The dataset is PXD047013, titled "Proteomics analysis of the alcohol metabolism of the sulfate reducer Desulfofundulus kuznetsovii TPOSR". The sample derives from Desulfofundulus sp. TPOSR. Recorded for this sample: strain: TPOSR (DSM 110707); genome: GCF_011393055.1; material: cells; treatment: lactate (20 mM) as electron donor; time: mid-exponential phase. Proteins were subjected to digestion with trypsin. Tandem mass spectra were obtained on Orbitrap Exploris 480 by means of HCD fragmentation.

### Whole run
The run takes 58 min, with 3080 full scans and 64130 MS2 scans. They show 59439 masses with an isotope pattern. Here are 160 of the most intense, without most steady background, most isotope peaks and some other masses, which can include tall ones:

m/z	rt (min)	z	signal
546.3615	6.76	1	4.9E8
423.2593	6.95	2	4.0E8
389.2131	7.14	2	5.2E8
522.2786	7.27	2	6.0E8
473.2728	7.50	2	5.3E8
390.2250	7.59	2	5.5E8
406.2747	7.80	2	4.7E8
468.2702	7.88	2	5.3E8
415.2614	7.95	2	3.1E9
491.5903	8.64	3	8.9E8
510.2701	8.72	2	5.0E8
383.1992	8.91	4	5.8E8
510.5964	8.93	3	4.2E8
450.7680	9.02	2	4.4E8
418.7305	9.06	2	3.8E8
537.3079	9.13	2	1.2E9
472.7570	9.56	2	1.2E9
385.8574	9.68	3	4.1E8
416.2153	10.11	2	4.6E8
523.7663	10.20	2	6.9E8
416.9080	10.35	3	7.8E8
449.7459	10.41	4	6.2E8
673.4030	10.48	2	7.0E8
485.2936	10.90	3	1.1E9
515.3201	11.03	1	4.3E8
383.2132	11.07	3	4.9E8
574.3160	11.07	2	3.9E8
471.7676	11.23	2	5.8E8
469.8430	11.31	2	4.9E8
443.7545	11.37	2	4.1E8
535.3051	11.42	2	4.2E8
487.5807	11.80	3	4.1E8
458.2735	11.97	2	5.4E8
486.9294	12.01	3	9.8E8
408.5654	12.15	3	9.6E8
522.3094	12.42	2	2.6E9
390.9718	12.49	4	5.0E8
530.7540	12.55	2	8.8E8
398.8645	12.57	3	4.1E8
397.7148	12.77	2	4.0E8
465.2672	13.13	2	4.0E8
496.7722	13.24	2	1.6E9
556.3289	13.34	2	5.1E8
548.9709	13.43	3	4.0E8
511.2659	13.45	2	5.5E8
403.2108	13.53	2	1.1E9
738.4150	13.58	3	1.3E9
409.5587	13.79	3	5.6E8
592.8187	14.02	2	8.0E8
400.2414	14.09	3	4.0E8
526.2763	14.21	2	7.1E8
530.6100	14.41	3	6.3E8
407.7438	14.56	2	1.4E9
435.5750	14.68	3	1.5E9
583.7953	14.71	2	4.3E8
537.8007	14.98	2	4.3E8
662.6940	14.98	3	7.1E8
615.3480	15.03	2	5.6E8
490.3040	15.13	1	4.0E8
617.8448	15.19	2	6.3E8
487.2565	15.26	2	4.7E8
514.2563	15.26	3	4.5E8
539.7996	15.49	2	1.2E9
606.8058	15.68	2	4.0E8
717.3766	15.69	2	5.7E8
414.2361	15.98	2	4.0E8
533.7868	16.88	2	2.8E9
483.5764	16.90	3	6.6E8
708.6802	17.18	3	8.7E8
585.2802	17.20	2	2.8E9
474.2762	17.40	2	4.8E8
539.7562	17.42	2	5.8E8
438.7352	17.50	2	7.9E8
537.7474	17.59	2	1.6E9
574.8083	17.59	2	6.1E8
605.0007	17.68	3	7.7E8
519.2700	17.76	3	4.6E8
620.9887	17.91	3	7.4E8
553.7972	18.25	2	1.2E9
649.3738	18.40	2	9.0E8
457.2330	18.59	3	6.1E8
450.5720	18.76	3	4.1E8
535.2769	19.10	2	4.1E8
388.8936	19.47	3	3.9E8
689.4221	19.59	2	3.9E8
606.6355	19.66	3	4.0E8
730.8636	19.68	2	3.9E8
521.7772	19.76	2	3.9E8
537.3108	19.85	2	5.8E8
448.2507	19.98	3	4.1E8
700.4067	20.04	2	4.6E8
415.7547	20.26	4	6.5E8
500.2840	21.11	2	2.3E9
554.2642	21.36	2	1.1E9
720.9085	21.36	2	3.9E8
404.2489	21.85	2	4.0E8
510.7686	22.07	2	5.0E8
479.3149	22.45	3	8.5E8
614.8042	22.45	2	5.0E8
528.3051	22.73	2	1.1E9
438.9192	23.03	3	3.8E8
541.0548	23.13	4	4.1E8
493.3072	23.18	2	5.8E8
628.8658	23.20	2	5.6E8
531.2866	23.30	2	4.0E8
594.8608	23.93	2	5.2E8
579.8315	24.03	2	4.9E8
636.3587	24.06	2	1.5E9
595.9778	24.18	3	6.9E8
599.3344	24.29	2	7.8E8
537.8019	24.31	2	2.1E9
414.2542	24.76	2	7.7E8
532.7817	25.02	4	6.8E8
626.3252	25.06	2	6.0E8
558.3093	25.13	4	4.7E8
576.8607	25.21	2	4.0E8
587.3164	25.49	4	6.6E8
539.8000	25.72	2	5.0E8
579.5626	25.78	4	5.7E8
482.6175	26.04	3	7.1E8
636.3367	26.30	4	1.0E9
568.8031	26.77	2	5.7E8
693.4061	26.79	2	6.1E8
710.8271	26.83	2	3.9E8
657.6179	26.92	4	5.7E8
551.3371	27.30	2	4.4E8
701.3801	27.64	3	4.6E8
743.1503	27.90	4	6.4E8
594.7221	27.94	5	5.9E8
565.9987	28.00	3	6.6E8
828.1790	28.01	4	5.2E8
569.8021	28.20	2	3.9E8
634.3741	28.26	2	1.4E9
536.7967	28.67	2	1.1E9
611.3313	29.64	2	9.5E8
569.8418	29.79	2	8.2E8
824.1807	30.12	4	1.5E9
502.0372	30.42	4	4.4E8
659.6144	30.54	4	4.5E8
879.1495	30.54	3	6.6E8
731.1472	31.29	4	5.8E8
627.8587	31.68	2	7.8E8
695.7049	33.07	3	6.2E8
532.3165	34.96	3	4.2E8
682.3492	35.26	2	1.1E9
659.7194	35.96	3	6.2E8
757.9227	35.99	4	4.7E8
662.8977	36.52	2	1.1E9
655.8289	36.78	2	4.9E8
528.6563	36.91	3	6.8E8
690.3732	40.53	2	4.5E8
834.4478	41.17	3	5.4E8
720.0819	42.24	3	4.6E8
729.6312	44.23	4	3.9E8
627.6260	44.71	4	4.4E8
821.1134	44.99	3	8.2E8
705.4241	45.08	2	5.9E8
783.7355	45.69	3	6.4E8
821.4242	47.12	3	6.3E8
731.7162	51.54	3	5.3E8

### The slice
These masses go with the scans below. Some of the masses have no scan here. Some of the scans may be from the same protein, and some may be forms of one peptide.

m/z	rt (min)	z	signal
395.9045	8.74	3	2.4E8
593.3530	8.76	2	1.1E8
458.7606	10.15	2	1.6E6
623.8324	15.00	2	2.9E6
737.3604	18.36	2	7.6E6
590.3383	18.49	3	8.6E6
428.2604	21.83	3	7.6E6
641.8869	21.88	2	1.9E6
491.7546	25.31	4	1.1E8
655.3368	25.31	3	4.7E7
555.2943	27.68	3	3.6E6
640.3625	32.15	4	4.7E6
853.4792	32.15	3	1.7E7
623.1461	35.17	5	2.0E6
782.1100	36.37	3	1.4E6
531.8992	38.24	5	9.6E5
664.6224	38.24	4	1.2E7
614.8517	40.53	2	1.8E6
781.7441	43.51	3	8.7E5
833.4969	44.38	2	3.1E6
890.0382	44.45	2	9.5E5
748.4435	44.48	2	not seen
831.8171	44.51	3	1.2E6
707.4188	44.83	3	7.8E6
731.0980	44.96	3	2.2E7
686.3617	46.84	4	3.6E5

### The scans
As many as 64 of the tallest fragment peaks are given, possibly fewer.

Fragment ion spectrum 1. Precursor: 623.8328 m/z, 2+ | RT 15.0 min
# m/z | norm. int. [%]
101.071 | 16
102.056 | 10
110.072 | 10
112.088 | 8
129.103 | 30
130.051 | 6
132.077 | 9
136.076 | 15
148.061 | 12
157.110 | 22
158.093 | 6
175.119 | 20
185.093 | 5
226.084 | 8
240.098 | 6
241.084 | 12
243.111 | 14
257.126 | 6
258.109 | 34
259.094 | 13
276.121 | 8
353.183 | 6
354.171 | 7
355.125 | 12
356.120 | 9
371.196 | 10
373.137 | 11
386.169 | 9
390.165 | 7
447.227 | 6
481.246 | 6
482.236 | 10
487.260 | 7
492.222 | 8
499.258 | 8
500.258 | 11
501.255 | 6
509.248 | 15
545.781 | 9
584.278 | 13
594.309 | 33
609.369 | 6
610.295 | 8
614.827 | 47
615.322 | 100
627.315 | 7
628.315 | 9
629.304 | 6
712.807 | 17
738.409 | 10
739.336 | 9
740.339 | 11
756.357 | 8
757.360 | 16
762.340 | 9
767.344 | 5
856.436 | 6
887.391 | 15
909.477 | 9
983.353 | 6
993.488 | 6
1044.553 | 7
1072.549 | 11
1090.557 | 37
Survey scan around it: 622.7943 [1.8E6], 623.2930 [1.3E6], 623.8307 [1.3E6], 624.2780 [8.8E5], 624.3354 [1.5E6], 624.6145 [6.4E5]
Peak labels: 175.119 (y1 +R), 509.248 (y4 +NGY), 767.344 (y6 +EE), 993.488 (y8 +IL), 1090.557 (y9 +P), 545.781 (y9^2), 609.369 (b5), 738.409 (b6 +E), 909.477 (b8 +NG), 1072.549 (b9 +Y), 157.110 (y1-H2O), 158.093 (y1-NH3), 492.222 (y4-NH3), 1044.553 (a9), 614.827 (precursor-H2O^2), 615.322 (precursor-NH3^2), 355.125 (internal EEN-H2O), 373.137 (internal EEN), 102.056 (imm E), 112.088 (imm R-NH3), 136.076 (imm Y)
Top candidate: RPILEENGYR
Confidence in the match: 99%

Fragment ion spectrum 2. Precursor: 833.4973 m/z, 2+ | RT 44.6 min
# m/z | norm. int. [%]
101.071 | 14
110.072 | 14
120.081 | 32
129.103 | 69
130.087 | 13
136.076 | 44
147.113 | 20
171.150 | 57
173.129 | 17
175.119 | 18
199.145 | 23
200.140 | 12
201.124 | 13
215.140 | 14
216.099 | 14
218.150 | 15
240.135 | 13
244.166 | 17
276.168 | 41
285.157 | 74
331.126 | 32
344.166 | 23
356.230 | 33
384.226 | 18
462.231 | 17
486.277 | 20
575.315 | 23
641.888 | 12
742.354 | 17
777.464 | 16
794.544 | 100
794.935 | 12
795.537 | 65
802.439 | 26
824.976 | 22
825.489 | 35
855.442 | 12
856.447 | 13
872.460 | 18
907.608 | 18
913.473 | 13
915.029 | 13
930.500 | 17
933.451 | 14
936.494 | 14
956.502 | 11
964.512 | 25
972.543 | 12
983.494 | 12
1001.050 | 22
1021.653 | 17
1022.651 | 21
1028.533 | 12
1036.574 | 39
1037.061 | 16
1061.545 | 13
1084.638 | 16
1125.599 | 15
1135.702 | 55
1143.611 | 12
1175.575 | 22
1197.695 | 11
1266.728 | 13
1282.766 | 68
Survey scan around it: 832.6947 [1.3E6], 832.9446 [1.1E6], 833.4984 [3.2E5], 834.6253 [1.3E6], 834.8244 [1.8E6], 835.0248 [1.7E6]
Peak labels: 147.113 (y1 +K), 218.150 (y2 +A), 907.608 (y8), 1021.653 (y9 +N), 1135.702 (y10 +N), 1282.766 (y11 +F), 641.888 (y11^2), 285.157 (b3 +LGN), 384.226 (b4 +V), 872.460 (b8), 129.103 (y1-H2O), 130.087 (y1-NH3), 200.140 (y2-H2O), 201.124 (y2-NH3), 742.354 (b7-NH3), 855.442 (b8-NH3), 356.230 (a4), 824.976 (precursor-NH3^2), 120.081 (imm F), 856.447 (b8-NH3 isotope), 1022.651 (y9 isotope)
Top candidate: LGNVFNNIPRPLLAK
Confidence in the match: 99%

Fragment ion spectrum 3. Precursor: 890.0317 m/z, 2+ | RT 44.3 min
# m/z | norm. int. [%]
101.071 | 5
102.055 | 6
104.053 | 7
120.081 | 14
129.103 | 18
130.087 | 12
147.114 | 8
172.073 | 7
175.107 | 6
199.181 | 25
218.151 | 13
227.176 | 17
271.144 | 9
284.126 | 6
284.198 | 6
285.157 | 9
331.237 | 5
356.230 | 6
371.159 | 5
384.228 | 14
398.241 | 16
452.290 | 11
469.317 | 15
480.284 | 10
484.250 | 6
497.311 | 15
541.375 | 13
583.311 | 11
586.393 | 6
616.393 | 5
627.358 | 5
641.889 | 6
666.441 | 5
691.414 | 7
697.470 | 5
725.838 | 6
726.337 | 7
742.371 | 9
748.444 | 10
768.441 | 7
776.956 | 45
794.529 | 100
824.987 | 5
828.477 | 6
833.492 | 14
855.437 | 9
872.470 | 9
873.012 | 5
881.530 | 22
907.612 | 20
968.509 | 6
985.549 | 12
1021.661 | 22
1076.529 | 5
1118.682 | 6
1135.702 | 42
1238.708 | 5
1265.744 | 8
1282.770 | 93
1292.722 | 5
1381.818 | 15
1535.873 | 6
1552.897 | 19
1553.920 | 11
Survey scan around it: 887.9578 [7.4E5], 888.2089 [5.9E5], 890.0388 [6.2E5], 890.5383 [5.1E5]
Relative to scan 2, this peptide measures about 113.07 Da heavier. Shared peaks include that scan's y1, y2, y8, y9, y10, y11 and y11^2. Shifted by that mass: scan 2's b8 to 985.549 (b9 here).
Peak labels: 147.114 (y1 +K), 218.151 (y2 +A), 331.237 (y3 +L), 541.375 (y5 +PL), 697.470 (y6 +R), 794.529 (y7 +P), 907.612 (y8 +I), 1021.661 (y9 +N), 1135.702 (y10 +N), 1282.770 (y11 +F), 641.889 (y11^2), 748.444 (y13^2 +NV), 1552.897 (y14 +G), 776.956 (y14^2), 833.492 (y15^2 +L), 227.176 (b2 +LL), 284.198 (b3 +G), 398.241 (b4 +N), 497.311 (b5 +V), 872.470 (b8 +FNN), 985.549 (b9 +I), 1238.708 (b11 +PR), 129.103 (y1-H2O), 130.087 (y1-NH3), 1118.682 (y10-NH3), 1265.744 (y11-NH3), 1535.873 (y14-NH3), 768.441 (y14-NH3^2), 824.987 (y15-NH3^2), 480.284 (b5-NH3), 627.358 (b6-NH3), 855.437 (b8-NH3), 199.181 (a2), 469.317 (a5), 881.530 (precursor-NH3^2), 172.073 (internal GN), 271.144 (internal GNV), 285.157 (internal LGN), 384.228 (internal LGNV), 120.081 (imm F)
Top candidate: LLGNVFNNIPRPLLAK
Confidence in the match: 90%

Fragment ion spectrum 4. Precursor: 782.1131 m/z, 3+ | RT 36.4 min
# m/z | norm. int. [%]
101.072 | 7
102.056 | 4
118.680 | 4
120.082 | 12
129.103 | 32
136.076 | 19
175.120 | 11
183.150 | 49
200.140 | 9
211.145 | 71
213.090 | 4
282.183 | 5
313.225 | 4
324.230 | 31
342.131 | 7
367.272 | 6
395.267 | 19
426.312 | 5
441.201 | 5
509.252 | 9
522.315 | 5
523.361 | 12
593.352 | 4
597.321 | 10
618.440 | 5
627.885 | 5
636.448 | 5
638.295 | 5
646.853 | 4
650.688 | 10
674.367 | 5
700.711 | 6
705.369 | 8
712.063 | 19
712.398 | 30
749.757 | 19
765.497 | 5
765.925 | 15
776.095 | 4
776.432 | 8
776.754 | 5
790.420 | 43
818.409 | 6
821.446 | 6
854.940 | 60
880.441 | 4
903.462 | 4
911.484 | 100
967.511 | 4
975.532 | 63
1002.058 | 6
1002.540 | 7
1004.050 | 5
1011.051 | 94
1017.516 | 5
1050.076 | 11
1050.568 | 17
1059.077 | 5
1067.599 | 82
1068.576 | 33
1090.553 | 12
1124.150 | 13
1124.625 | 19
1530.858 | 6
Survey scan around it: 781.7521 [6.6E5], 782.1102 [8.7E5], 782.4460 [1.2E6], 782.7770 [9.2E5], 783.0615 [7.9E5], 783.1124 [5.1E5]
Compared with scan 1, the neutral mass is about 1097.67 Da heavier. Recurring here: that scan's y1, y4 and y9.
Peak labels: 175.120 (y1 +R), 509.252 (y4 +NGY), 638.295 (y5 +E), 1090.553 (y9), 705.369 (y11^2 +YR), 790.420 (y13^2 +GI), 854.940 (y14^2 +E), 911.484 (y15^2 +I), 975.532 (y16^2 +K), 1011.051 (y17^2 +A), 674.367 (y17^3), 1067.599 (y18^2 +L), 712.063 (y18^3), 1124.150 (y19^2 +L), 749.757 (y19^3), 211.145 (b2 +PL), 324.230 (b3 +L), 395.267 (b4 +A), 523.361 (b5 +K), 636.448 (b6 +I), 765.497 (b7 +E), 627.885 (b11^2), 1002.058 (y17-H2O^2), 1002.540 (y17-NH3^2), 1059.077 (y18-NH3^2), 618.440 (b6-H2O), 183.150 (a2), 367.272 (a4), 776.095 (precursor-H2O^3), 776.432 (precursor-NH3^3), 200.140 (internal AK), 313.225 (internal LAK), 426.312 (internal LLAK), 102.056 (imm E), 136.076 (imm Y), 712.398 (y18^3 isotope)
Top candidate: PLLAKIEGIYRPILEENGYR
Confidence in the match: 99%

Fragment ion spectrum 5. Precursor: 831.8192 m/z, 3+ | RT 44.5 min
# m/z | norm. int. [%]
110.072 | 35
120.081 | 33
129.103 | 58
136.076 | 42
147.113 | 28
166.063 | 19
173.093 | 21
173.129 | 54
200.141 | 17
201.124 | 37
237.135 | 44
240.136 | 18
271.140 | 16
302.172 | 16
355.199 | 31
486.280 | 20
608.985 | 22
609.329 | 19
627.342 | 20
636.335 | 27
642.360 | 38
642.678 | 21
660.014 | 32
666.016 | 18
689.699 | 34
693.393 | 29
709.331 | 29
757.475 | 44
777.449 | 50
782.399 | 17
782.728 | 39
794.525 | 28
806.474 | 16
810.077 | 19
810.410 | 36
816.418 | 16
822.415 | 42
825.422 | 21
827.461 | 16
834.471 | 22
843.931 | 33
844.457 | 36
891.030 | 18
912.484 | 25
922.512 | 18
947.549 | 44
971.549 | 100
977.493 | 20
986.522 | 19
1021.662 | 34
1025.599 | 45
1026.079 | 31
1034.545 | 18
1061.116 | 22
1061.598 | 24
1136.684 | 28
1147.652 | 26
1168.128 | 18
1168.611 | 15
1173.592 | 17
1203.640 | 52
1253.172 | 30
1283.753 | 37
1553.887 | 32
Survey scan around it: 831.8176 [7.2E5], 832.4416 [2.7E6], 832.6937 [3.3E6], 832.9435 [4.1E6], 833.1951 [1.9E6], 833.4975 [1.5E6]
Relative to scan 3, the neutral mass is about 714.39 Da heavier. Recurring here: that scan's y1, y7 and y9.
Peak labels: 147.113 (y1 +K), 794.525 (y7), 1021.662 (y9 +NI), 1136.684 (y10 +N[+0.9840]), 1283.753 (y11 +F), 1553.887 (y14 +GNV), 777.449 (y14^2), 947.549 (y17^2 +NLL), 1025.599 (y19^2 +GV), 1061.116 (y20^2 +A), 201.124 (b2 +SL), 302.172 (b3 +T), 827.461 (b9), 129.103 (y1-H2O), 200.141 (y2-H2O), 355.199 (b4-H2O), 173.129 (a2), 271.140 (internal GVN), 120.081 (imm F)
Top candidate: SLTAAGVNLLGNVFN[+0.9840]NIPRPLLAK
Confidence in the match: 90%
Runners-up: SLTAAGVNLLGNVFNN[+0.9840]IPRPLLAK (5%)

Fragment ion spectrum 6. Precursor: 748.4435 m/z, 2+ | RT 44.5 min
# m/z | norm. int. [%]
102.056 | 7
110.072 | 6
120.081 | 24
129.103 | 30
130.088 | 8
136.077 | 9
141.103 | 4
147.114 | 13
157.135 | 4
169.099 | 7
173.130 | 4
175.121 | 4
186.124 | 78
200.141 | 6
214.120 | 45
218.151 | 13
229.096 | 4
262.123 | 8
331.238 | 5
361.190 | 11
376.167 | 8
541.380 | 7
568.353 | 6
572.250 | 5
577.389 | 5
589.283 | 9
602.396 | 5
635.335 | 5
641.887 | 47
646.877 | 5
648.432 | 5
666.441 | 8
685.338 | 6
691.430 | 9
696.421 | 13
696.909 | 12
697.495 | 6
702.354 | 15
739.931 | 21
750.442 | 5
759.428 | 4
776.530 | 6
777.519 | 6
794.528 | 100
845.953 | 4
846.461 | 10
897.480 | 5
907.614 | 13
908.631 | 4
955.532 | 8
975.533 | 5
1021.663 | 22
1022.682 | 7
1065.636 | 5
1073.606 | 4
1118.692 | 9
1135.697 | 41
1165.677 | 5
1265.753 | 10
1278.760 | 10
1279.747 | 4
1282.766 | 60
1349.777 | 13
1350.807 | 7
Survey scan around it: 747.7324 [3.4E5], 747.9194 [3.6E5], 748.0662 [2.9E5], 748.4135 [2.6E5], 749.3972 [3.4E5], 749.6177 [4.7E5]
Against scan 2, this peptide measures about 170.11 Da lighter. Recurring here: that scan's y1, y2, y8, y9, y10, y11 and y11^2. Moved by the same mass: scan 2's b4 to 214.120 (b2 here), b8 to 702.354 (b6 here).
Peak labels: 147.114 (y1 +K), 218.151 (y2 +A), 331.238 (y3 +L), 541.380 (y5 +PL), 794.528 (y7 +PR), 907.614 (y8 +I), 1021.663 (y9 +N), 1135.697 (y10 +N), 568.353 (y10^2), 1282.766 (y11 +F), 641.887 (y11^2), 691.430 (y12^2 +V), 214.120 (b2 +NV), 361.190 (b3 +F), 589.283 (b5 +NN), 702.354 (b6 +I), 955.532 (b8 +PR), 1165.677 (b10 +PL), 1278.760 (b11 +L), 1349.777 (b12 +A), 129.103 (y1-H2O), 130.088 (y1-NH3), 200.141 (y2-H2O), 1118.692 (y10-NH3), 1265.753 (y11-NH3), 572.250 (b5-NH3), 685.338 (b6-NH3), 186.124 (a2), 739.931 (precursor-NH3^2), 229.096 (internal NN), 376.167 (internal FNN), 577.389 (internal PRPLL), 120.081 (imm F)
Top candidate: NVFNNIPRPLLAK
Confidence in the match: 99%

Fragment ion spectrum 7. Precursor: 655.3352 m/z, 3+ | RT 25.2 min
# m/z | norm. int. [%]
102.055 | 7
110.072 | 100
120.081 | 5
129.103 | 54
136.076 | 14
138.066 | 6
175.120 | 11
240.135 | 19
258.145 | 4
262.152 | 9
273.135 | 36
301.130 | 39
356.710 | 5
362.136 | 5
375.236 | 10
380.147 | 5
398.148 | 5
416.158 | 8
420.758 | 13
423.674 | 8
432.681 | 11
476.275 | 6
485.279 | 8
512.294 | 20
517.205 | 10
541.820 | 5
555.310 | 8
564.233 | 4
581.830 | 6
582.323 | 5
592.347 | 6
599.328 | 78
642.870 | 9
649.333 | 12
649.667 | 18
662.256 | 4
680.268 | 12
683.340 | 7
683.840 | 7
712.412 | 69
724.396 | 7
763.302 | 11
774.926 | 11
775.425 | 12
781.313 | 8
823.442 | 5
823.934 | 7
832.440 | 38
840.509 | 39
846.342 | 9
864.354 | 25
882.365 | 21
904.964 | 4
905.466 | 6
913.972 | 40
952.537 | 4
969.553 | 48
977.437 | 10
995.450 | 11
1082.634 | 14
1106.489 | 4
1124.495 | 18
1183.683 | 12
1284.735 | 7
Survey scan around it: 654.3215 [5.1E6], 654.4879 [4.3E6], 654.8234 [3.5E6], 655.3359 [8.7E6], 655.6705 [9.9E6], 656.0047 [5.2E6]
Peak labels: 175.120 (y1 +R), 262.152 (y2 +S), 375.236 (y3 +L), 512.294 (y4 +H), 599.328 (y5 +S), 712.412 (y6 +I), 356.710 (y6^2), 840.509 (y7 +K), 420.758 (y7^2), 969.553 (y8 +E), 485.279 (y8^2), 1082.634 (y9 +I), 541.820 (y9^2), 1183.683 (y10 +T), 592.347 (y10^2), 1284.735 (y11 +T), 642.870 (y11^2), 724.396 (y12^2 +Y), 774.926 (y13^2 +T), 832.440 (y14^2 +D), 913.972 (y15^2 +Y), 301.130 (b2 +HY), 416.158 (b3 +D), 517.205 (b4 +T), 680.268 (b5 +Y), 781.313 (b6 +T), 882.365 (b7 +T), 995.450 (b8 +I), 1124.495 (b9 +E), 683.340 (b11^2 +KI), 476.275 (y8-H2O^2), 823.442 (y14-H2O^2), 904.964 (y15-H2O^2), 905.466 (y15-NH3^2), 398.148 (b3-H2O), 662.256 (b5-H2O), 763.302 (b6-H2O), 864.354 (b7-H2O), 432.681 (b7-H2O^2), 977.437 (b8-H2O), 1106.489 (b9-H2O), 273.135 (a2), 649.333 (precursor-H2O^3), 649.667 (precursor-NH3^3), 240.135 (internal EK-H2O), 258.145 (internal EK), 362.136 (internal YDT-H2O), 380.147 (internal YDT), 102.055 (imm E), 110.072 (imm H), 136.076 (imm Y), 683.840 (b11^2 isotope), 775.425 (y13^2 isotope)
Top candidate: HYDTYTTIEKISHLSR
Confidence in the match: 99%

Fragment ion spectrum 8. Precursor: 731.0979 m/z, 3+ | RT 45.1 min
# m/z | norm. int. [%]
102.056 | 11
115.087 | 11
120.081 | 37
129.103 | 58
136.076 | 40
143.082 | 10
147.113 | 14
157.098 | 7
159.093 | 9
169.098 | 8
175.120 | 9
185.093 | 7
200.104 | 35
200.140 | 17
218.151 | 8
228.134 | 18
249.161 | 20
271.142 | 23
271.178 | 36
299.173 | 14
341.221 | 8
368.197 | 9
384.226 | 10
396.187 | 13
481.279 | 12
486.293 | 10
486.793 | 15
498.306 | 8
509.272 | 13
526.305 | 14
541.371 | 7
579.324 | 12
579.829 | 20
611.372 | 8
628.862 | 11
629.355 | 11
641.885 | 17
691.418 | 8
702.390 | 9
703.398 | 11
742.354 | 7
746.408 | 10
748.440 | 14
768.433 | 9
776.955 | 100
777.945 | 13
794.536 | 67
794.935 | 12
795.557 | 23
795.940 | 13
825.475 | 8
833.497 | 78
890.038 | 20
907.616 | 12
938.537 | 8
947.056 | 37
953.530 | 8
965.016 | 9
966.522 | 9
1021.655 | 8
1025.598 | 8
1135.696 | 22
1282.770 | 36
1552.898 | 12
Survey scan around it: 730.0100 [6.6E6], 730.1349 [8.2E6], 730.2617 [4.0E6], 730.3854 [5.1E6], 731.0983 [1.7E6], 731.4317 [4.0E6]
Relative to scan 3, the neutral mass is about 412.22 Da heavier. The peaks in common include scan 3's y9, y10, y11, y11^2, y13^2, y14, y14^2 and y15^2.
Peak labels: 147.113 (y1 +K), 218.151 (y2 +A), 541.371 (y5 +PLL), 794.536 (y7 +PR), 907.616 (y8 +I), 1021.655 (y9 +N), 1135.696 (y10 +N), 1282.770 (y11 +F), 641.885 (y11^2), 691.418 (y12^2 +V), 748.440 (y13^2 +N), 1552.898 (y14 +G), 776.955 (y14^2), 833.497 (y15^2 +L), 890.038 (y16^2 +L), 947.056 (y17^2 +N), 143.082 (b2 +AA), 200.104 (b3 +G), 299.173 (b4 +V), 526.305 (b6 +NL), 129.103 (y1-H2O), 200.140 (y2-H2O), 768.433 (y14-NH3^2), 938.537 (y17-NH3^2), 396.187 (b5-NH3), 509.272 (b6-NH3), 115.087 (a2), 271.178 (a4), 498.306 (a6), 157.098 (internal GV), 228.134 (internal NL), 271.142 (internal GVN), 341.221 (internal NLL), 384.226 (internal GVNL), 120.081 (imm F)
Top candidate: AAGVNLLGNVFNNIPRPLLAK
Confidence in the match: 99%

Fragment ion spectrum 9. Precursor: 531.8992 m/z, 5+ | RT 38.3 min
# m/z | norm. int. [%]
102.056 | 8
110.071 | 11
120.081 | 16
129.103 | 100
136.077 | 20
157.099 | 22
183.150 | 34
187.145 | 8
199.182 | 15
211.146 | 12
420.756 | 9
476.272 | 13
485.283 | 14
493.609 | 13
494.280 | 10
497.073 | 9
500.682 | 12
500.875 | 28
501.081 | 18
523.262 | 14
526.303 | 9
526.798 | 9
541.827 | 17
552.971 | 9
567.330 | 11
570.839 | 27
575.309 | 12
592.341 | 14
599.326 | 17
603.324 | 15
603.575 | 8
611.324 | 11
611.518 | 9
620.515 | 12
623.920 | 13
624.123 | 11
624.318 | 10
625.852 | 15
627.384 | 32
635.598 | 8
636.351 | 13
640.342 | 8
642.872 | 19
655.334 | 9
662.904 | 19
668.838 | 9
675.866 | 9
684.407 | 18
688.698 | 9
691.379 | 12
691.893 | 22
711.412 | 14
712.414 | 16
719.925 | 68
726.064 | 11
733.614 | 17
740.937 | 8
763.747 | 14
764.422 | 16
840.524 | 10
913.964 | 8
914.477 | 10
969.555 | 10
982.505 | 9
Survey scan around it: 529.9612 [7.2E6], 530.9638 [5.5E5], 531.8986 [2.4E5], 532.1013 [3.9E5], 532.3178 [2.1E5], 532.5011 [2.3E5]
Compared with scan 7, the neutral mass is about 691.48 Da heavier. Recurring here: scan 7's y7, y7^2, y8, y8^2, y9^2, y10^2, y11^2 and y15^2.
Peak labels: 599.326 (y5), 712.414 (y6 +I), 840.524 (y7 +K), 420.756 (y7^2), 969.555 (y8 +E), 485.283 (y8^2), 541.827 (y9^2 +I), 592.341 (y10^2 +T), 642.872 (y11^2 +T), 913.964 (y15^2), 982.505 (y16^2 +H), 655.334 (y16^3), 726.064 (y18^3 +LV), 763.747 (y19^3 +I), 500.682 (y21^5 +PL), 157.099 (b2 +GV), 494.280 (y4-H2O), 476.272 (y8-H2O^2), 129.103 (a2), 102.056 (imm E), 110.071 (imm H), 136.077 (imm Y)
Top candidate: GVPLILVHYDTYTTIEKISHLSR
Confidence in the match: 99%

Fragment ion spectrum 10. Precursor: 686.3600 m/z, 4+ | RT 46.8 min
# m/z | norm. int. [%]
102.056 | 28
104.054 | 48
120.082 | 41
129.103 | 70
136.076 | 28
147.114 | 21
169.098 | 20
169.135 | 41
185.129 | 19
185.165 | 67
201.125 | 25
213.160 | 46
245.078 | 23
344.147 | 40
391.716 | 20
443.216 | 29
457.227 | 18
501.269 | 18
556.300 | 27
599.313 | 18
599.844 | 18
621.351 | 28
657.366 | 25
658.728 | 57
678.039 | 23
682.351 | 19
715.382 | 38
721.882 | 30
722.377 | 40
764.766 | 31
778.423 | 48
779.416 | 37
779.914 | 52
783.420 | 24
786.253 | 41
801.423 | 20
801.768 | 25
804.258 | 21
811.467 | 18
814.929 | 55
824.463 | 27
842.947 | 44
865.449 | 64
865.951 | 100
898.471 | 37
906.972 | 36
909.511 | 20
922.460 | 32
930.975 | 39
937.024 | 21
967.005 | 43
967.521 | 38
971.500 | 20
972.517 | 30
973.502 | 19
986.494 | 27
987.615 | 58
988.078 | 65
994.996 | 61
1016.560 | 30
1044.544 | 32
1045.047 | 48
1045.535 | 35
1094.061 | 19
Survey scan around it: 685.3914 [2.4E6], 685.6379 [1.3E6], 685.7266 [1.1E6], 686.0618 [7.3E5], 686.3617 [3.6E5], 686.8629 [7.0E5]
Peak labels: 147.114 (y1 +K), 779.416 (y13^2), 814.929 (y14^2 +A), 865.449 (y15^2 +T), 930.975 (y16^2 +M), 994.996 (y18^2 +GA), 1044.544 (y19^2 +V), 1094.061 (y20^2 +V), 213.160 (b2 +LV), 457.227 (b4 +ED), 556.300 (b5 +V), 811.467 (b8 +VVG), 129.103 (y1-H2O), 922.460 (y16-NH3^2), 986.494 (y18-NH3^2), 185.165 (a2), 344.147 (internal VED), 443.216 (internal VEDV), 102.056 (imm E), 104.054 (imm M), 120.082 (imm F), 136.076 (imm Y), 779.914 (y13^2 isotope), 865.951 (y15^2 isotope), 1045.047 (y19^2 isotope)
Top candidate: LVEDVVVGAMTAESALSYFRRTAD[+14.0157]K
Confidence in the match: 15%
Runners-up: LVEDVVVGAMTAE[+14.0157]SALSYFRRTADK (5%); LVEDVVVGAMTAESALSYFR[+14.0157]RTADK (5%); LVEDVVVGAMTAESALSYFRR[+14.0157]TADK (5%)

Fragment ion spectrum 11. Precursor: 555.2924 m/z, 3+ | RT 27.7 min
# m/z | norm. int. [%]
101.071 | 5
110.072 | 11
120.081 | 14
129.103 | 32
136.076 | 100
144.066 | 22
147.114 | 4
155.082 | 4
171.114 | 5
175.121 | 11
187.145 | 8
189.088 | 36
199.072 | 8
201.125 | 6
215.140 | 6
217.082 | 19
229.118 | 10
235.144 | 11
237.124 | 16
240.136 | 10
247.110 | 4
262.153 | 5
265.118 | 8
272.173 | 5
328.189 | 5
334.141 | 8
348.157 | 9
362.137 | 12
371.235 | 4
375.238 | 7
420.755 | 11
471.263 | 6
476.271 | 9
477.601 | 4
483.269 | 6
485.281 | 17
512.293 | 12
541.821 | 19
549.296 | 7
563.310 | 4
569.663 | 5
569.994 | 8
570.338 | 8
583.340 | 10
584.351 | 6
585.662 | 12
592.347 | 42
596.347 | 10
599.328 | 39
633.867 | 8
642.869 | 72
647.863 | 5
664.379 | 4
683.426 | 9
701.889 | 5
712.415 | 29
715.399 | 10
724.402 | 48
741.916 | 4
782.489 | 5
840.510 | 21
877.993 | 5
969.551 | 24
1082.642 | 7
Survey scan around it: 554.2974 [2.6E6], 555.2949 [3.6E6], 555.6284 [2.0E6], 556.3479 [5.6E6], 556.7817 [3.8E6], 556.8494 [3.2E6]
Compared with scan 7, the neutral mass is about 300.13 Da lighter. Shared peaks include scan 7's y7^2, y8, y8^2, y9, y9^2, y10^2, y11^2 and y12^2. Moved by the same mass: that scan's b4 to 217.082 (b2 here).
Peak labels: 175.121 (y1 +R), 262.153 (y2 +S), 375.238 (y3 +L), 512.293 (y4 +H), 599.328 (y5 +S), 712.415 (y6 +I), 840.510 (y7 +K), 420.755 (y7^2), 969.551 (y8 +E), 485.281 (y8^2), 1082.642 (y9 +I), 541.821 (y9^2), 592.347 (y10^2 +T), 642.869 (y11^2 +T), 724.402 (y12^2 +Y), 483.269 (y12^3), 217.082 (b2 +DT), 476.271 (y8-H2O^2), 583.340 (y10-H2O^2), 633.867 (y11-H2O^2), 715.399 (y12-H2O^2), 199.072 (b2-H2O), 362.137 (b3-H2O), 189.088 (a2), 549.296 (precursor-H2O^3), 187.145 (internal TI-CO), 201.125 (internal IS), 215.140 (internal TI), 237.124 (internal TY-CO), 247.110 (internal TY-H2O), 265.118 (internal TY), 110.072 (imm H), 136.076 (imm Y)
Top candidate: DTYTTIEKISHLSR
Confidence in the match: 90%

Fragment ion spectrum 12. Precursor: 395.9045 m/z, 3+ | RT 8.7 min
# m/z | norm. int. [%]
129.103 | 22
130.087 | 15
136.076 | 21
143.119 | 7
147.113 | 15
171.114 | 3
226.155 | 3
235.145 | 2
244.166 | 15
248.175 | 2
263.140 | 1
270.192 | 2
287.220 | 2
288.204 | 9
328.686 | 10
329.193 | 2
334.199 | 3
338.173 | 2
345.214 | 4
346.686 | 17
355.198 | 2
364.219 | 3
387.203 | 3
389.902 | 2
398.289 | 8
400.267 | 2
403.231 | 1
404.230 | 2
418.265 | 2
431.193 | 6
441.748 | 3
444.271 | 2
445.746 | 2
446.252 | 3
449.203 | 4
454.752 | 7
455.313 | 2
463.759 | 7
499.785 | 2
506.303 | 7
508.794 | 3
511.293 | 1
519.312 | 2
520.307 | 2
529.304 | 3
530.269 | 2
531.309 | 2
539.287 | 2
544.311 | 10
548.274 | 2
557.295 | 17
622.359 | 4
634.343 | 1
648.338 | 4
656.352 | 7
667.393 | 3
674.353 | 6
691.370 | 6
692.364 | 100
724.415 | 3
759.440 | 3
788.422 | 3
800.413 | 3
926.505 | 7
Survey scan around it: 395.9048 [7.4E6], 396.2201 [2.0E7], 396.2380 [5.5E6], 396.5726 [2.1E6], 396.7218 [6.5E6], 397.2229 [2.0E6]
Peak labels: 147.113 (y1 +K), 418.265 (y4 +TGI), 519.312 (y5 +T), 634.343 (y6 +D), 691.370 (y7 +G), 788.422 (y8 +P), 270.192 (b2 +RL), 398.289 (b3 +K), 248.175 (b4^2 +P), 667.393 (b6 +GD), 334.199 (b6^2), 926.505 (b9 +TTG), 463.759 (b9^2), 520.307 (b10^2 +I), 129.103 (y1-H2O), 130.087 (y1-NH3), 506.303 (y10-H2O^2), 454.752 (b9-H2O^2), 511.293 (b10-H2O^2), 389.902 (precursor-H2O^3)
Top candidate: RLKPGDTTGIK
Confidence in the match: 99%

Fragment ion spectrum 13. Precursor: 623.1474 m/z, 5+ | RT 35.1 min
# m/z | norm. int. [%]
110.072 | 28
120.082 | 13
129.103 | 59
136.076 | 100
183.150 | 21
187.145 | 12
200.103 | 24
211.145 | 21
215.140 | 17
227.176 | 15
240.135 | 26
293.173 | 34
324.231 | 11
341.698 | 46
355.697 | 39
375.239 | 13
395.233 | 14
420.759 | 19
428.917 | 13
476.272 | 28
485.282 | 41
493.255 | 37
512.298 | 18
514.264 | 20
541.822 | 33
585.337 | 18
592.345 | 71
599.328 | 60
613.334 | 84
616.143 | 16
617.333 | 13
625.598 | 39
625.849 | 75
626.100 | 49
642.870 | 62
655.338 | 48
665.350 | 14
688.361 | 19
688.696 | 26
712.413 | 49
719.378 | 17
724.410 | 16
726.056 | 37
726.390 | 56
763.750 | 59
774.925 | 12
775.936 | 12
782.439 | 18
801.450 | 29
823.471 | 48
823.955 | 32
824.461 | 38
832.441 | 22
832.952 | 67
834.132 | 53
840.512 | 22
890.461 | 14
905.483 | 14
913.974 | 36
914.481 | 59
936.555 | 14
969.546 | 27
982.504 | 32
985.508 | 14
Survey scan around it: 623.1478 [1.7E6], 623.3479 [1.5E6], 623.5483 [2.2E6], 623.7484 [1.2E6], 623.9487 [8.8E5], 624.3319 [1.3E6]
Against scan 9, this peptide measures about 456.24 Da heavier. Shared peaks include that scan's y9^2, y10^2, y11^2, y15^2, y16^2, y16^3, y18^3 and y19^3. Moved by the same mass: scan 9's b2 to 613.334 (b6 here).
Peak labels: 375.239 (y3 +LSR), 512.298 (y4 +H), 599.328 (y5 +S), 712.413 (y6 +I), 840.512 (y7 +K), 420.759 (y7^2), 969.546 (y8 +E), 485.282 (y8^2), 541.822 (y9^2 +I), 592.345 (y10^2 +T), 395.233 (y10^3), 642.870 (y11^2 +T), 428.917 (y11^3), 724.410 (y12^2 +Y), 774.925 (y13^2 +T), 832.441 (y14^2 +D), 913.974 (y15^2 +Y), 982.504 (y16^2 +H), 655.338 (y16^3), 688.361 (y17^3 +V), 726.056 (y18^3 +L), 763.750 (y19^3 +I), 801.450 (y20^3 +L), 200.103 (b2 +AQ), 514.264 (b5 +EKG), 613.334 (b6 +V), 355.697 (b7^2 +P), 823.471 (b8 +L), 936.555 (b9 +I), 782.439 (b14^2), 832.952 (b15^2 +T), 914.481 (b16^2 +Y), 476.272 (y8-H2O^2), 823.955 (b15-H2O^2), 905.483 (b16-H2O^2), 585.337 (a6), 183.150 (internal PL-CO), 187.145 (internal TI-CO), 211.145 (internal PL), 215.140 (internal TI), 227.176 (internal LI), 324.231 (internal PLI), 110.072 (imm H), 136.076 (imm Y), 688.696 (y17^3 isotope), 726.390 (y18^3 isotope), 824.461 (b15-H2O^2 isotope)
Top candidate: AQEKGVPLILVHYDTYTTIEKISHLSR
Confidence in the match: 99%

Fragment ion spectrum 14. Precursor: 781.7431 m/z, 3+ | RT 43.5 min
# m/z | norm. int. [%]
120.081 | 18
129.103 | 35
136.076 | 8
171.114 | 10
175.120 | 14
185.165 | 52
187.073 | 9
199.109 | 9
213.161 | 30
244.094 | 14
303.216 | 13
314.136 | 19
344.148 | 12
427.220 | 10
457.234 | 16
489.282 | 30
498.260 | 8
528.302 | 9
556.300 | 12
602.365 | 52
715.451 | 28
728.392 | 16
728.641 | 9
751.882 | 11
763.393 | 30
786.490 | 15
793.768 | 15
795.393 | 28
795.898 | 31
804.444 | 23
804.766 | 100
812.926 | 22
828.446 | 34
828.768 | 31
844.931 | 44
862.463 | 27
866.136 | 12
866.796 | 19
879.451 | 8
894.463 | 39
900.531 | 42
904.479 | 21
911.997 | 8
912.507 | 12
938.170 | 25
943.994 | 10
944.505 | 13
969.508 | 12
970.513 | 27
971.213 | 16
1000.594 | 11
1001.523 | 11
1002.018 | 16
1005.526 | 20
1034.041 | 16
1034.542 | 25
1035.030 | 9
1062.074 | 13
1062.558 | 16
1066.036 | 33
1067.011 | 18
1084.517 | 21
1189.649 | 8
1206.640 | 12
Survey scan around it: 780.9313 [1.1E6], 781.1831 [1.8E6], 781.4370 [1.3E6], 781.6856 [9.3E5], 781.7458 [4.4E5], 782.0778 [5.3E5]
Peak labels: 175.120 (y1 +R), 728.392 (y5), 912.507 (y7 +AL), 795.393 (y14^2), 844.931 (y15^2 +V), 894.463 (y16^2 +V), 943.994 (y17^2 +V), 1001.523 (y18^2 +D), 1066.036 (y19^2 +E), 213.161 (b2 +LV), 457.234 (b4 +ED), 556.300 (b5 +V), 763.393 (y14-CH4SO^2), 812.926 (y15-CH4SO^2), 862.463 (y16-CH4SO^2), 911.997 (y17-CH4SO^2), 969.508 (y18-CH4SO^2), 1034.041 (y19-CH4SO^2), 185.165 (a2), 528.302 (a5), 344.148 (internal VED), 120.081 (imm F), 136.076 (imm Y), 795.898 (y14^2 isotope), 1002.018 (y18^2 isotope), 1034.542 (y19-CH4SO^2 isotope)
Top candidate: LVEDVVVGAM[+15.9949]TAE[+14.0157]SALSYFRR
Confidence in the match: 35%

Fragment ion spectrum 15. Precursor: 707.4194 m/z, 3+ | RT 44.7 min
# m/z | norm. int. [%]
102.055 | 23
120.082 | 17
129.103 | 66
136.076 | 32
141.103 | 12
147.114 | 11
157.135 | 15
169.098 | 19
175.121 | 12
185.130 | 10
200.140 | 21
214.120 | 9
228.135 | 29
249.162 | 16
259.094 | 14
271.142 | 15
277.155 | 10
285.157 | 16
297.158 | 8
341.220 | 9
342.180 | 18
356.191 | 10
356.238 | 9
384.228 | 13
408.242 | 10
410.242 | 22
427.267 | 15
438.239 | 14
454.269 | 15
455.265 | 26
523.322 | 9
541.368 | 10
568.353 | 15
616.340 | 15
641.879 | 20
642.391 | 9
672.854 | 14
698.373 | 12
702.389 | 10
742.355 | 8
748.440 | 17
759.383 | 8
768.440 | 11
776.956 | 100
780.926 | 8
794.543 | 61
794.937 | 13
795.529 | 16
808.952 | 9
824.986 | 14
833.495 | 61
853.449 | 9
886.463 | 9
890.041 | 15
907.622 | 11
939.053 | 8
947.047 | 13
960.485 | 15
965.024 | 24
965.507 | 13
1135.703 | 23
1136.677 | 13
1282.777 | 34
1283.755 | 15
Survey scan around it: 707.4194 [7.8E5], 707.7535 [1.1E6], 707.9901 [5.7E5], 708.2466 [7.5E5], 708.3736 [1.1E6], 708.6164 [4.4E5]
Against scan 8, the neutral mass is about 71.04 Da lighter. Recurring here: that scan's y10, y11, y11^2, y13^2, y14^2, y15^2, y16^2 and y17^2. Shifted by that mass: scan 8's b4 to 228.135 (b3 here), b6 to 455.265 (b5 here).
Peak labels: 147.114 (y1 +K), 541.368 (y5), 794.543 (y7 +PR), 907.622 (y8 +I), 1135.703 (y10 +NN), 1282.777 (y11 +F), 641.879 (y11^2), 748.440 (y13^2 +NV), 776.956 (y14^2 +G), 833.495 (y15^2 +L), 890.041 (y16^2 +L), 947.047 (y17^2 +N), 228.135 (b3 +AGV), 342.180 (b4 +N), 455.265 (b5 +L), 568.353 (b6 +L), 129.103 (y1-H2O), 768.440 (y14-NH3^2), 824.986 (y15-NH3^2), 438.239 (b5-NH3), 200.140 (a3), 427.267 (a5), 157.135 (internal LA-CO), 185.130 (internal LA), 214.120 (internal VN), 271.142 (internal GVN), 285.157 (internal LGN), 341.220 (internal NLL), 384.228 (internal GVNL), 120.082 (imm F)
Top candidate: AGVNLLGNVFNNIPRPLLAK
Confidence in the match: 99%

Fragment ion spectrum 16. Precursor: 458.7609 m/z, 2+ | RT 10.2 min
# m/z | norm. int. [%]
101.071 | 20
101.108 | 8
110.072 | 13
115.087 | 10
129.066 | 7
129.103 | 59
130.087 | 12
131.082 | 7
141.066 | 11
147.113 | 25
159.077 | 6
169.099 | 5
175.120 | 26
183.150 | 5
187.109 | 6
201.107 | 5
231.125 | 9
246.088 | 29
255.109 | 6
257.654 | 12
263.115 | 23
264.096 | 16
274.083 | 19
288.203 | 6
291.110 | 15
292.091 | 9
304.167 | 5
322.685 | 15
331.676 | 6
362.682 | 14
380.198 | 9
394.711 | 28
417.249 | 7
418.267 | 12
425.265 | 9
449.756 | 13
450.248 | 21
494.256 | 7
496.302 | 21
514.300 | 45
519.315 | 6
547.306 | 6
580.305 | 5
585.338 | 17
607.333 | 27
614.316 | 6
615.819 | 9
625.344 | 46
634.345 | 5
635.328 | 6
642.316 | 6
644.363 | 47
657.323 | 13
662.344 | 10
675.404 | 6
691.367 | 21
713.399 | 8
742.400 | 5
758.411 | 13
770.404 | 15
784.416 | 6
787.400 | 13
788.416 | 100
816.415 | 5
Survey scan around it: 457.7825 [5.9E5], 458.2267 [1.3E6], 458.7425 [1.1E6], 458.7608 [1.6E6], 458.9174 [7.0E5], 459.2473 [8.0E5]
Relative to scan 12, this peptide measures about 269.18 Da lighter. Recurring here: that scan's y1, y4, y5, y6, y7 and y8. Shifted by that mass: scan 12's b9 to 657.323 (b7 here).
Peak labels: 147.113 (y1 +K), 418.267 (y4 +TGI), 519.315 (y5 +T), 634.345 (y6 +D), 691.367 (y7 +G), 788.416 (y8 +P), 394.711 (y8^2), 657.323 (b7), 770.404 (b8 +I), 129.103 (y1-H2O), 130.087 (y1-NH3), 380.198 (b4-H2O), 101.108 (a1), 449.756 (precursor-H2O^2), 450.248 (precursor-NH3^2)
Top candidate: KPGDTTGIK
Confidence in the match: 99%

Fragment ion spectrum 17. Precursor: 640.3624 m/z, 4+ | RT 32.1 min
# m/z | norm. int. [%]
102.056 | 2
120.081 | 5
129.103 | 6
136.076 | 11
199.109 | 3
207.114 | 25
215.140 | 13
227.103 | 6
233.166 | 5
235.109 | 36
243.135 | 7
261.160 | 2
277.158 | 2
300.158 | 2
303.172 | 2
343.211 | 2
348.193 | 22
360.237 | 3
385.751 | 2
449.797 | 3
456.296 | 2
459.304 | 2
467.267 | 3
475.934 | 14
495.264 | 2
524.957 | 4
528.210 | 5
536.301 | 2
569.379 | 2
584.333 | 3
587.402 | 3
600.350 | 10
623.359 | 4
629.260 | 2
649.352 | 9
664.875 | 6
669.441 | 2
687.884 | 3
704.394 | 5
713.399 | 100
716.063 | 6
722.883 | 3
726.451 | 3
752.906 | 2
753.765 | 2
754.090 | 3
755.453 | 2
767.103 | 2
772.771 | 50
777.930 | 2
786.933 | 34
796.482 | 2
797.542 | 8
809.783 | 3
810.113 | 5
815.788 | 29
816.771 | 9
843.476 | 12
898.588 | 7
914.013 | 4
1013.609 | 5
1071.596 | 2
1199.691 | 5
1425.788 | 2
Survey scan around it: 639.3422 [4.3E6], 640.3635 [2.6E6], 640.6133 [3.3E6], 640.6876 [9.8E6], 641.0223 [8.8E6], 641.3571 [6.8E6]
Peak labels: 456.296 (y8^2), 623.359 (y11^2 +NGY), 687.884 (y12^2 +E), 914.013 (y16^2), 716.063 (y18^3 +YR), 753.765 (y19^3 +I), 772.771 (y20^3 +G), 815.788 (y21^3 +E), 243.135 (b2 +IE), 300.158 (b3 +G), 584.333 (b10-NH3^2), 215.140 (a2), 102.056 (imm E), 136.076 (imm Y)
Top candidate: IEGIYRPILEENGYRTLGVIPR
Confidence in the match: 90%
Likely interfering peptide: AYLFPEWDTPIKVGRK [z=3] - 235.109 (b2), 348.193 (b3), 360.237 (y3), 459.304 (y4), 495.264 (b4), 587.402 (y5), 797.542 (y7), 898.588 (y8), 1199.691 (y10), 1425.788 (y12)

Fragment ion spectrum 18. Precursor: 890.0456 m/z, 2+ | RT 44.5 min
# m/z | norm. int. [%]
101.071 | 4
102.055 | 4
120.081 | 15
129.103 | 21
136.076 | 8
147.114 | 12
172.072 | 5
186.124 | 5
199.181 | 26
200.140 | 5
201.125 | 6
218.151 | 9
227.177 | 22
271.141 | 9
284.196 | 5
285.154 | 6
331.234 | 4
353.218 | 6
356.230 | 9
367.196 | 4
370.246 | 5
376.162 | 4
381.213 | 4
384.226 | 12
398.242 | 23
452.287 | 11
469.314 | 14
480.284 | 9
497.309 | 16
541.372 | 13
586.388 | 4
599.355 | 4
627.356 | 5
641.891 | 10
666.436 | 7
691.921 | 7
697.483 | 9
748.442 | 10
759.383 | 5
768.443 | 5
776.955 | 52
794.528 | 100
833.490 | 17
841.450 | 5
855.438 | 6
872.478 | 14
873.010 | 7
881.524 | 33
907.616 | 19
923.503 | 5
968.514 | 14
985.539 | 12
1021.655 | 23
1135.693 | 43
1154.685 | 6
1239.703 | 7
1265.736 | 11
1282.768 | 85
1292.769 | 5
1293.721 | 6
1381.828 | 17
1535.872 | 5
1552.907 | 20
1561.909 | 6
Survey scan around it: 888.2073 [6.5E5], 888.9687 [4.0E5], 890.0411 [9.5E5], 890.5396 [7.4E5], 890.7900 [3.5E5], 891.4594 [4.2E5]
The same precursor as scan 3 and at about the same time. Shared peaks include scan 3's y9, y10, y11, y11^2, y13^2, y14, y14^2 and y15^2.
Peak labels: 147.114 (y1 +K), 218.151 (y2 +A), 331.234 (y3 +L), 541.372 (y5 +PL), 697.483 (y6 +R), 794.528 (y7 +P), 907.616 (y8 +I), 1021.655 (y9 +N), 1135.693 (y10 +N), 1282.768 (y11 +F), 641.891 (y11^2), 1381.828 (y12 +V), 748.442 (y13^2 +N), 1552.907 (y14 +G), 776.955 (y14^2), 833.490 (y15^2 +L), 227.177 (b2 +LL), 284.196 (b3 +G), 398.242 (b4 +N), 497.309 (b5 +V), 872.478 (b8 +FNN), 985.539 (b9 +I), 1561.909 (b14), 129.103 (y1-H2O), 200.140 (y2-H2O), 201.125 (y2-NH3), 1265.736 (y11-NH3), 1535.872 (y14-NH3), 768.443 (y14-NH3^2), 381.213 (b4-NH3), 480.284 (b5-NH3), 627.356 (b6-NH3), 855.438 (b8-NH3), 968.514 (b9-NH3), 199.181 (a2), 370.246 (a4), 469.314 (a5), 881.524 (precursor-NH3^2), 172.072 (internal GN), 271.141 (internal GNV), 376.162 (internal FNN), 384.226 (internal LGNV), 120.081 (imm F)
Top candidate: LLGNVFNNIPRPLLAK
Confidence in the match: 90%

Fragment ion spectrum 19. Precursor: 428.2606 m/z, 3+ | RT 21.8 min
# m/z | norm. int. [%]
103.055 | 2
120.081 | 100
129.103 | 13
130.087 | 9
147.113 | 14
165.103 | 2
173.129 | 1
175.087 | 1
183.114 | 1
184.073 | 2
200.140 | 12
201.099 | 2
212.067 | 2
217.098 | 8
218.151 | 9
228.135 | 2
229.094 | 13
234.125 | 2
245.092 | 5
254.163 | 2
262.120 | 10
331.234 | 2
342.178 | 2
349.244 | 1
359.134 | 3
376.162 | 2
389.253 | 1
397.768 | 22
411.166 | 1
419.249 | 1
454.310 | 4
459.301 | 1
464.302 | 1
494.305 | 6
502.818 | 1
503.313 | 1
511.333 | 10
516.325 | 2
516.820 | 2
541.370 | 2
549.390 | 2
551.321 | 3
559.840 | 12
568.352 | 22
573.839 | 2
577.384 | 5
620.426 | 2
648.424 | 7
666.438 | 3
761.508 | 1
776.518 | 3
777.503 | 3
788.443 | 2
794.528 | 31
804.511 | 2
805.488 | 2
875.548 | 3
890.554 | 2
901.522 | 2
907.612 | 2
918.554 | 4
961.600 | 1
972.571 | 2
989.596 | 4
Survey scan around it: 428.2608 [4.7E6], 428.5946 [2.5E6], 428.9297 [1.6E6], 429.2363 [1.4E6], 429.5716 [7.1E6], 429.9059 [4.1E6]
Against scan 6, this peptide measures about 213.11 Da lighter. Shared peaks include that scan's y1, y2, y3, y5, y7, y8 and y10^2. Shifted by that mass: that scan's b5 to 376.162 (b3 here).
Peak labels: 147.113 (y1 +K), 218.151 (y2 +A), 331.234 (y3 +L), 541.370 (y5 +PL), 349.244 (y6^2 +R), 794.528 (y7 +P), 397.768 (y7^2), 907.612 (y8 +I), 454.310 (y8^2), 511.333 (y9^2 +N), 568.352 (y10^2 +N), 262.120 (b2 +FN), 376.162 (b3 +N), 129.103 (y1-H2O), 130.087 (y1-NH3), 200.140 (y2-H2O), 777.503 (y7-NH3), 389.253 (y7-NH3^2), 502.818 (y9-NH3^2), 559.840 (y10-NH3^2), 245.092 (b2-NH3), 359.134 (b3-NH3), 234.125 (a2), 201.099 (internal NN-CO), 228.135 (internal NI), 229.094 (internal NN), 254.163 (internal PR), 342.178 (internal NNI), 464.302 (internal IPRP), 577.384 (internal PRPLL), 648.424 (internal PRPLLA), 120.081 (imm F)
Top candidate: FNNIPRPLLAK
Confidence in the match: 99%

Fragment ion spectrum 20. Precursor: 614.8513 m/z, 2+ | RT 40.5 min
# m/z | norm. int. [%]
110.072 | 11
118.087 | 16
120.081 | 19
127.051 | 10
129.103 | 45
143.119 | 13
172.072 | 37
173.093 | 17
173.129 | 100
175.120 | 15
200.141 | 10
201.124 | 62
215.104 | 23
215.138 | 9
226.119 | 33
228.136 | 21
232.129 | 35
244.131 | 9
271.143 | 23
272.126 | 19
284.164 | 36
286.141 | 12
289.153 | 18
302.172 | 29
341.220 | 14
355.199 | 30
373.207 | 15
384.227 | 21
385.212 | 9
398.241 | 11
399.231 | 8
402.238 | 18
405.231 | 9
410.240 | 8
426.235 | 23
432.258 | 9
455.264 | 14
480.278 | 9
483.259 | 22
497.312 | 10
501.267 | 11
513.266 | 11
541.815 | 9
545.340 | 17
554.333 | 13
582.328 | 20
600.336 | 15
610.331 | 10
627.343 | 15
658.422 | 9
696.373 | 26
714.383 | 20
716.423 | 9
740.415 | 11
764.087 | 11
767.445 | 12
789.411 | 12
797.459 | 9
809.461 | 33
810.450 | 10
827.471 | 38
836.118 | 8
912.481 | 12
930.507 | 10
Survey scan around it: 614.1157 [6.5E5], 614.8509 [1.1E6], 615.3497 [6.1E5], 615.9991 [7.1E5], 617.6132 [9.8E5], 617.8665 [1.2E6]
Compared with scan 5, the neutral mass is about 1264.75 Da lighter. The peaks in common include that scan's b2, b3 and b9.
Peak labels: 118.087 (y1 +V), 232.129 (y2 +N), 289.153 (y3 +G), 402.238 (y4 +L), 201.124 (b2 +SL), 302.172 (b3 +T), 373.207 (b4 +A), 501.267 (b6 +AG), 600.336 (b7 +V), 714.383 (b8 +N), 827.471 (b9 +L), 215.104 (y2-NH3), 271.143 (y3-H2O), 272.126 (y3-NH3), 384.227 (y4-H2O), 385.212 (y4-NH3), 284.164 (b3-H2O), 355.199 (b4-H2O), 426.235 (b5-H2O), 483.259 (b6-H2O), 582.328 (b7-H2O), 696.373 (b8-H2O), 809.461 (b9-H2O), 810.450 (b9-NH3), 173.129 (a2), 172.072 (internal GN), 173.093 (internal TA), 200.141 (internal NL-CO), 215.138 (internal LT), 226.119 (internal TAA-H2O), 228.136 (internal NL), 244.131 (internal TAA), 341.220 (internal NLL), 398.241 (internal NLLG)
Top candidate: SLTAAGVNLLGNV
Confidence in the match: 99%

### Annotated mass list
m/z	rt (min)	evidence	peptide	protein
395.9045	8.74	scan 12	RLKPGDTTGIK	DRTGG domain-containing protein (A0A1M6EMC6)
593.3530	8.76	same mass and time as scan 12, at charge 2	RLKPGDTTGIK	DRTGG domain-containing protein (A0A1M6EMC6)
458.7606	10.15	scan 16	KPGDTTGIK	DRTGG domain-containing protein (A0A1M6EMC6)
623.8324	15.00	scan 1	RPILEENGYR	DRTGG domain-containing protein (A0A1M6EMC6)
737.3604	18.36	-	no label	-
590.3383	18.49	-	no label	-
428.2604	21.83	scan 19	FNNIPRPLLAK	DRTGG domain-containing protein (A0A1M6EMC6)
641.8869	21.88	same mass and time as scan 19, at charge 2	FNNIPRPLLAK	DRTGG domain-containing protein (A0A1M6EMC6)
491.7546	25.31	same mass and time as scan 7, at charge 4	HYDTYTTIEKISHLSR	DRTGG domain-containing protein (A0A1M6EMC6)
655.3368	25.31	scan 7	HYDTYTTIEKISHLSR	DRTGG domain-containing protein (A0A1M6EMC6)
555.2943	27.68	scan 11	DTYTTIEKISHLSR	DRTGG domain-containing protein (A0A1M6EMC6)
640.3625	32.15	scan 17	IEGIYRPILEENGYRTLGVIPR	DRTGG domain-containing protein (A0A1M6EMC6)
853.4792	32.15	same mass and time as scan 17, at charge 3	IEGIYRPILEENGYRTLGVIPR	DRTGG domain-containing protein (A0A1M6EMC6)
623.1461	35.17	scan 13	AQEKGVPLILVHYDTYTTIEKISHLSR	DRTGG domain-containing protein (A0A1M6EMC6)
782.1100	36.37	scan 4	PLLAKIEGIYRPILEENGYR	DRTGG domain-containing protein (A0A1M6EMC6)
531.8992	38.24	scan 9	GVPLILVHYDTYTTIEKISHLSR	DRTGG domain-containing protein (A0A1M6EMC6)
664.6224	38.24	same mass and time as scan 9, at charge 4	GVPLILVHYDTYTTIEKISHLSR	DRTGG domain-containing protein (A0A1M6EMC6)
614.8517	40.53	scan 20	SLTAAGVNLLGNV	DRTGG domain-containing protein (A0A1M6EMC6)
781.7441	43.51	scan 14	LVEDVVVGAM[+15.9949]TAE[+14.0157]SALSYFRR (only a guess)	DRTGG domain-containing protein (A0A1M6EMC6), if the peptide is right
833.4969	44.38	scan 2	LGNVFNNIPRPLLAK	DRTGG domain-containing protein (A0A1M6EMC6)
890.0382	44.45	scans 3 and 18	LLGNVFNNIPRPLLAK	DRTGG domain-containing protein (A0A1M6EMC6)
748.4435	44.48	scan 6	NVFNNIPRPLLAK	DRTGG domain-containing protein (A0A1M6EMC6)
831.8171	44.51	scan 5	SLTAAGVNLLGNVFN[+0.9840]NIPRPLLAK (site uncertain)	DRTGG domain-containing protein (A0A1M6EMC6)
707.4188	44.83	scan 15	AGVNLLGNVFNNIPRPLLAK	DRTGG domain-containing protein (A0A1M6EMC6)
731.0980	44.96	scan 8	AAGVNLLGNVFNNIPRPLLAK	DRTGG domain-containing protein (A0A1M6EMC6)
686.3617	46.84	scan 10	LVEDVVVGAMTAESALSYFRRTAD[+14.0157]K (only a guess)	DRTGG domain-containing protein (A0A1M6EMC6), if the peptide is right

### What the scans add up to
- Scans 1, 2, 3, 4, 5, 6, 7, 8, 9, 11, 12, 13, 15, 16, 17, 18, 19 and 20: 17 peptides of DRTGG domain-containing protein (SAMN02745219_01242, A0A1M6EMC6, Desulfofundulus thermosubterraneus). These scans cover residues 154-199 and 292-329 of its 349 residues. Scans 10 and 14 may belong here too.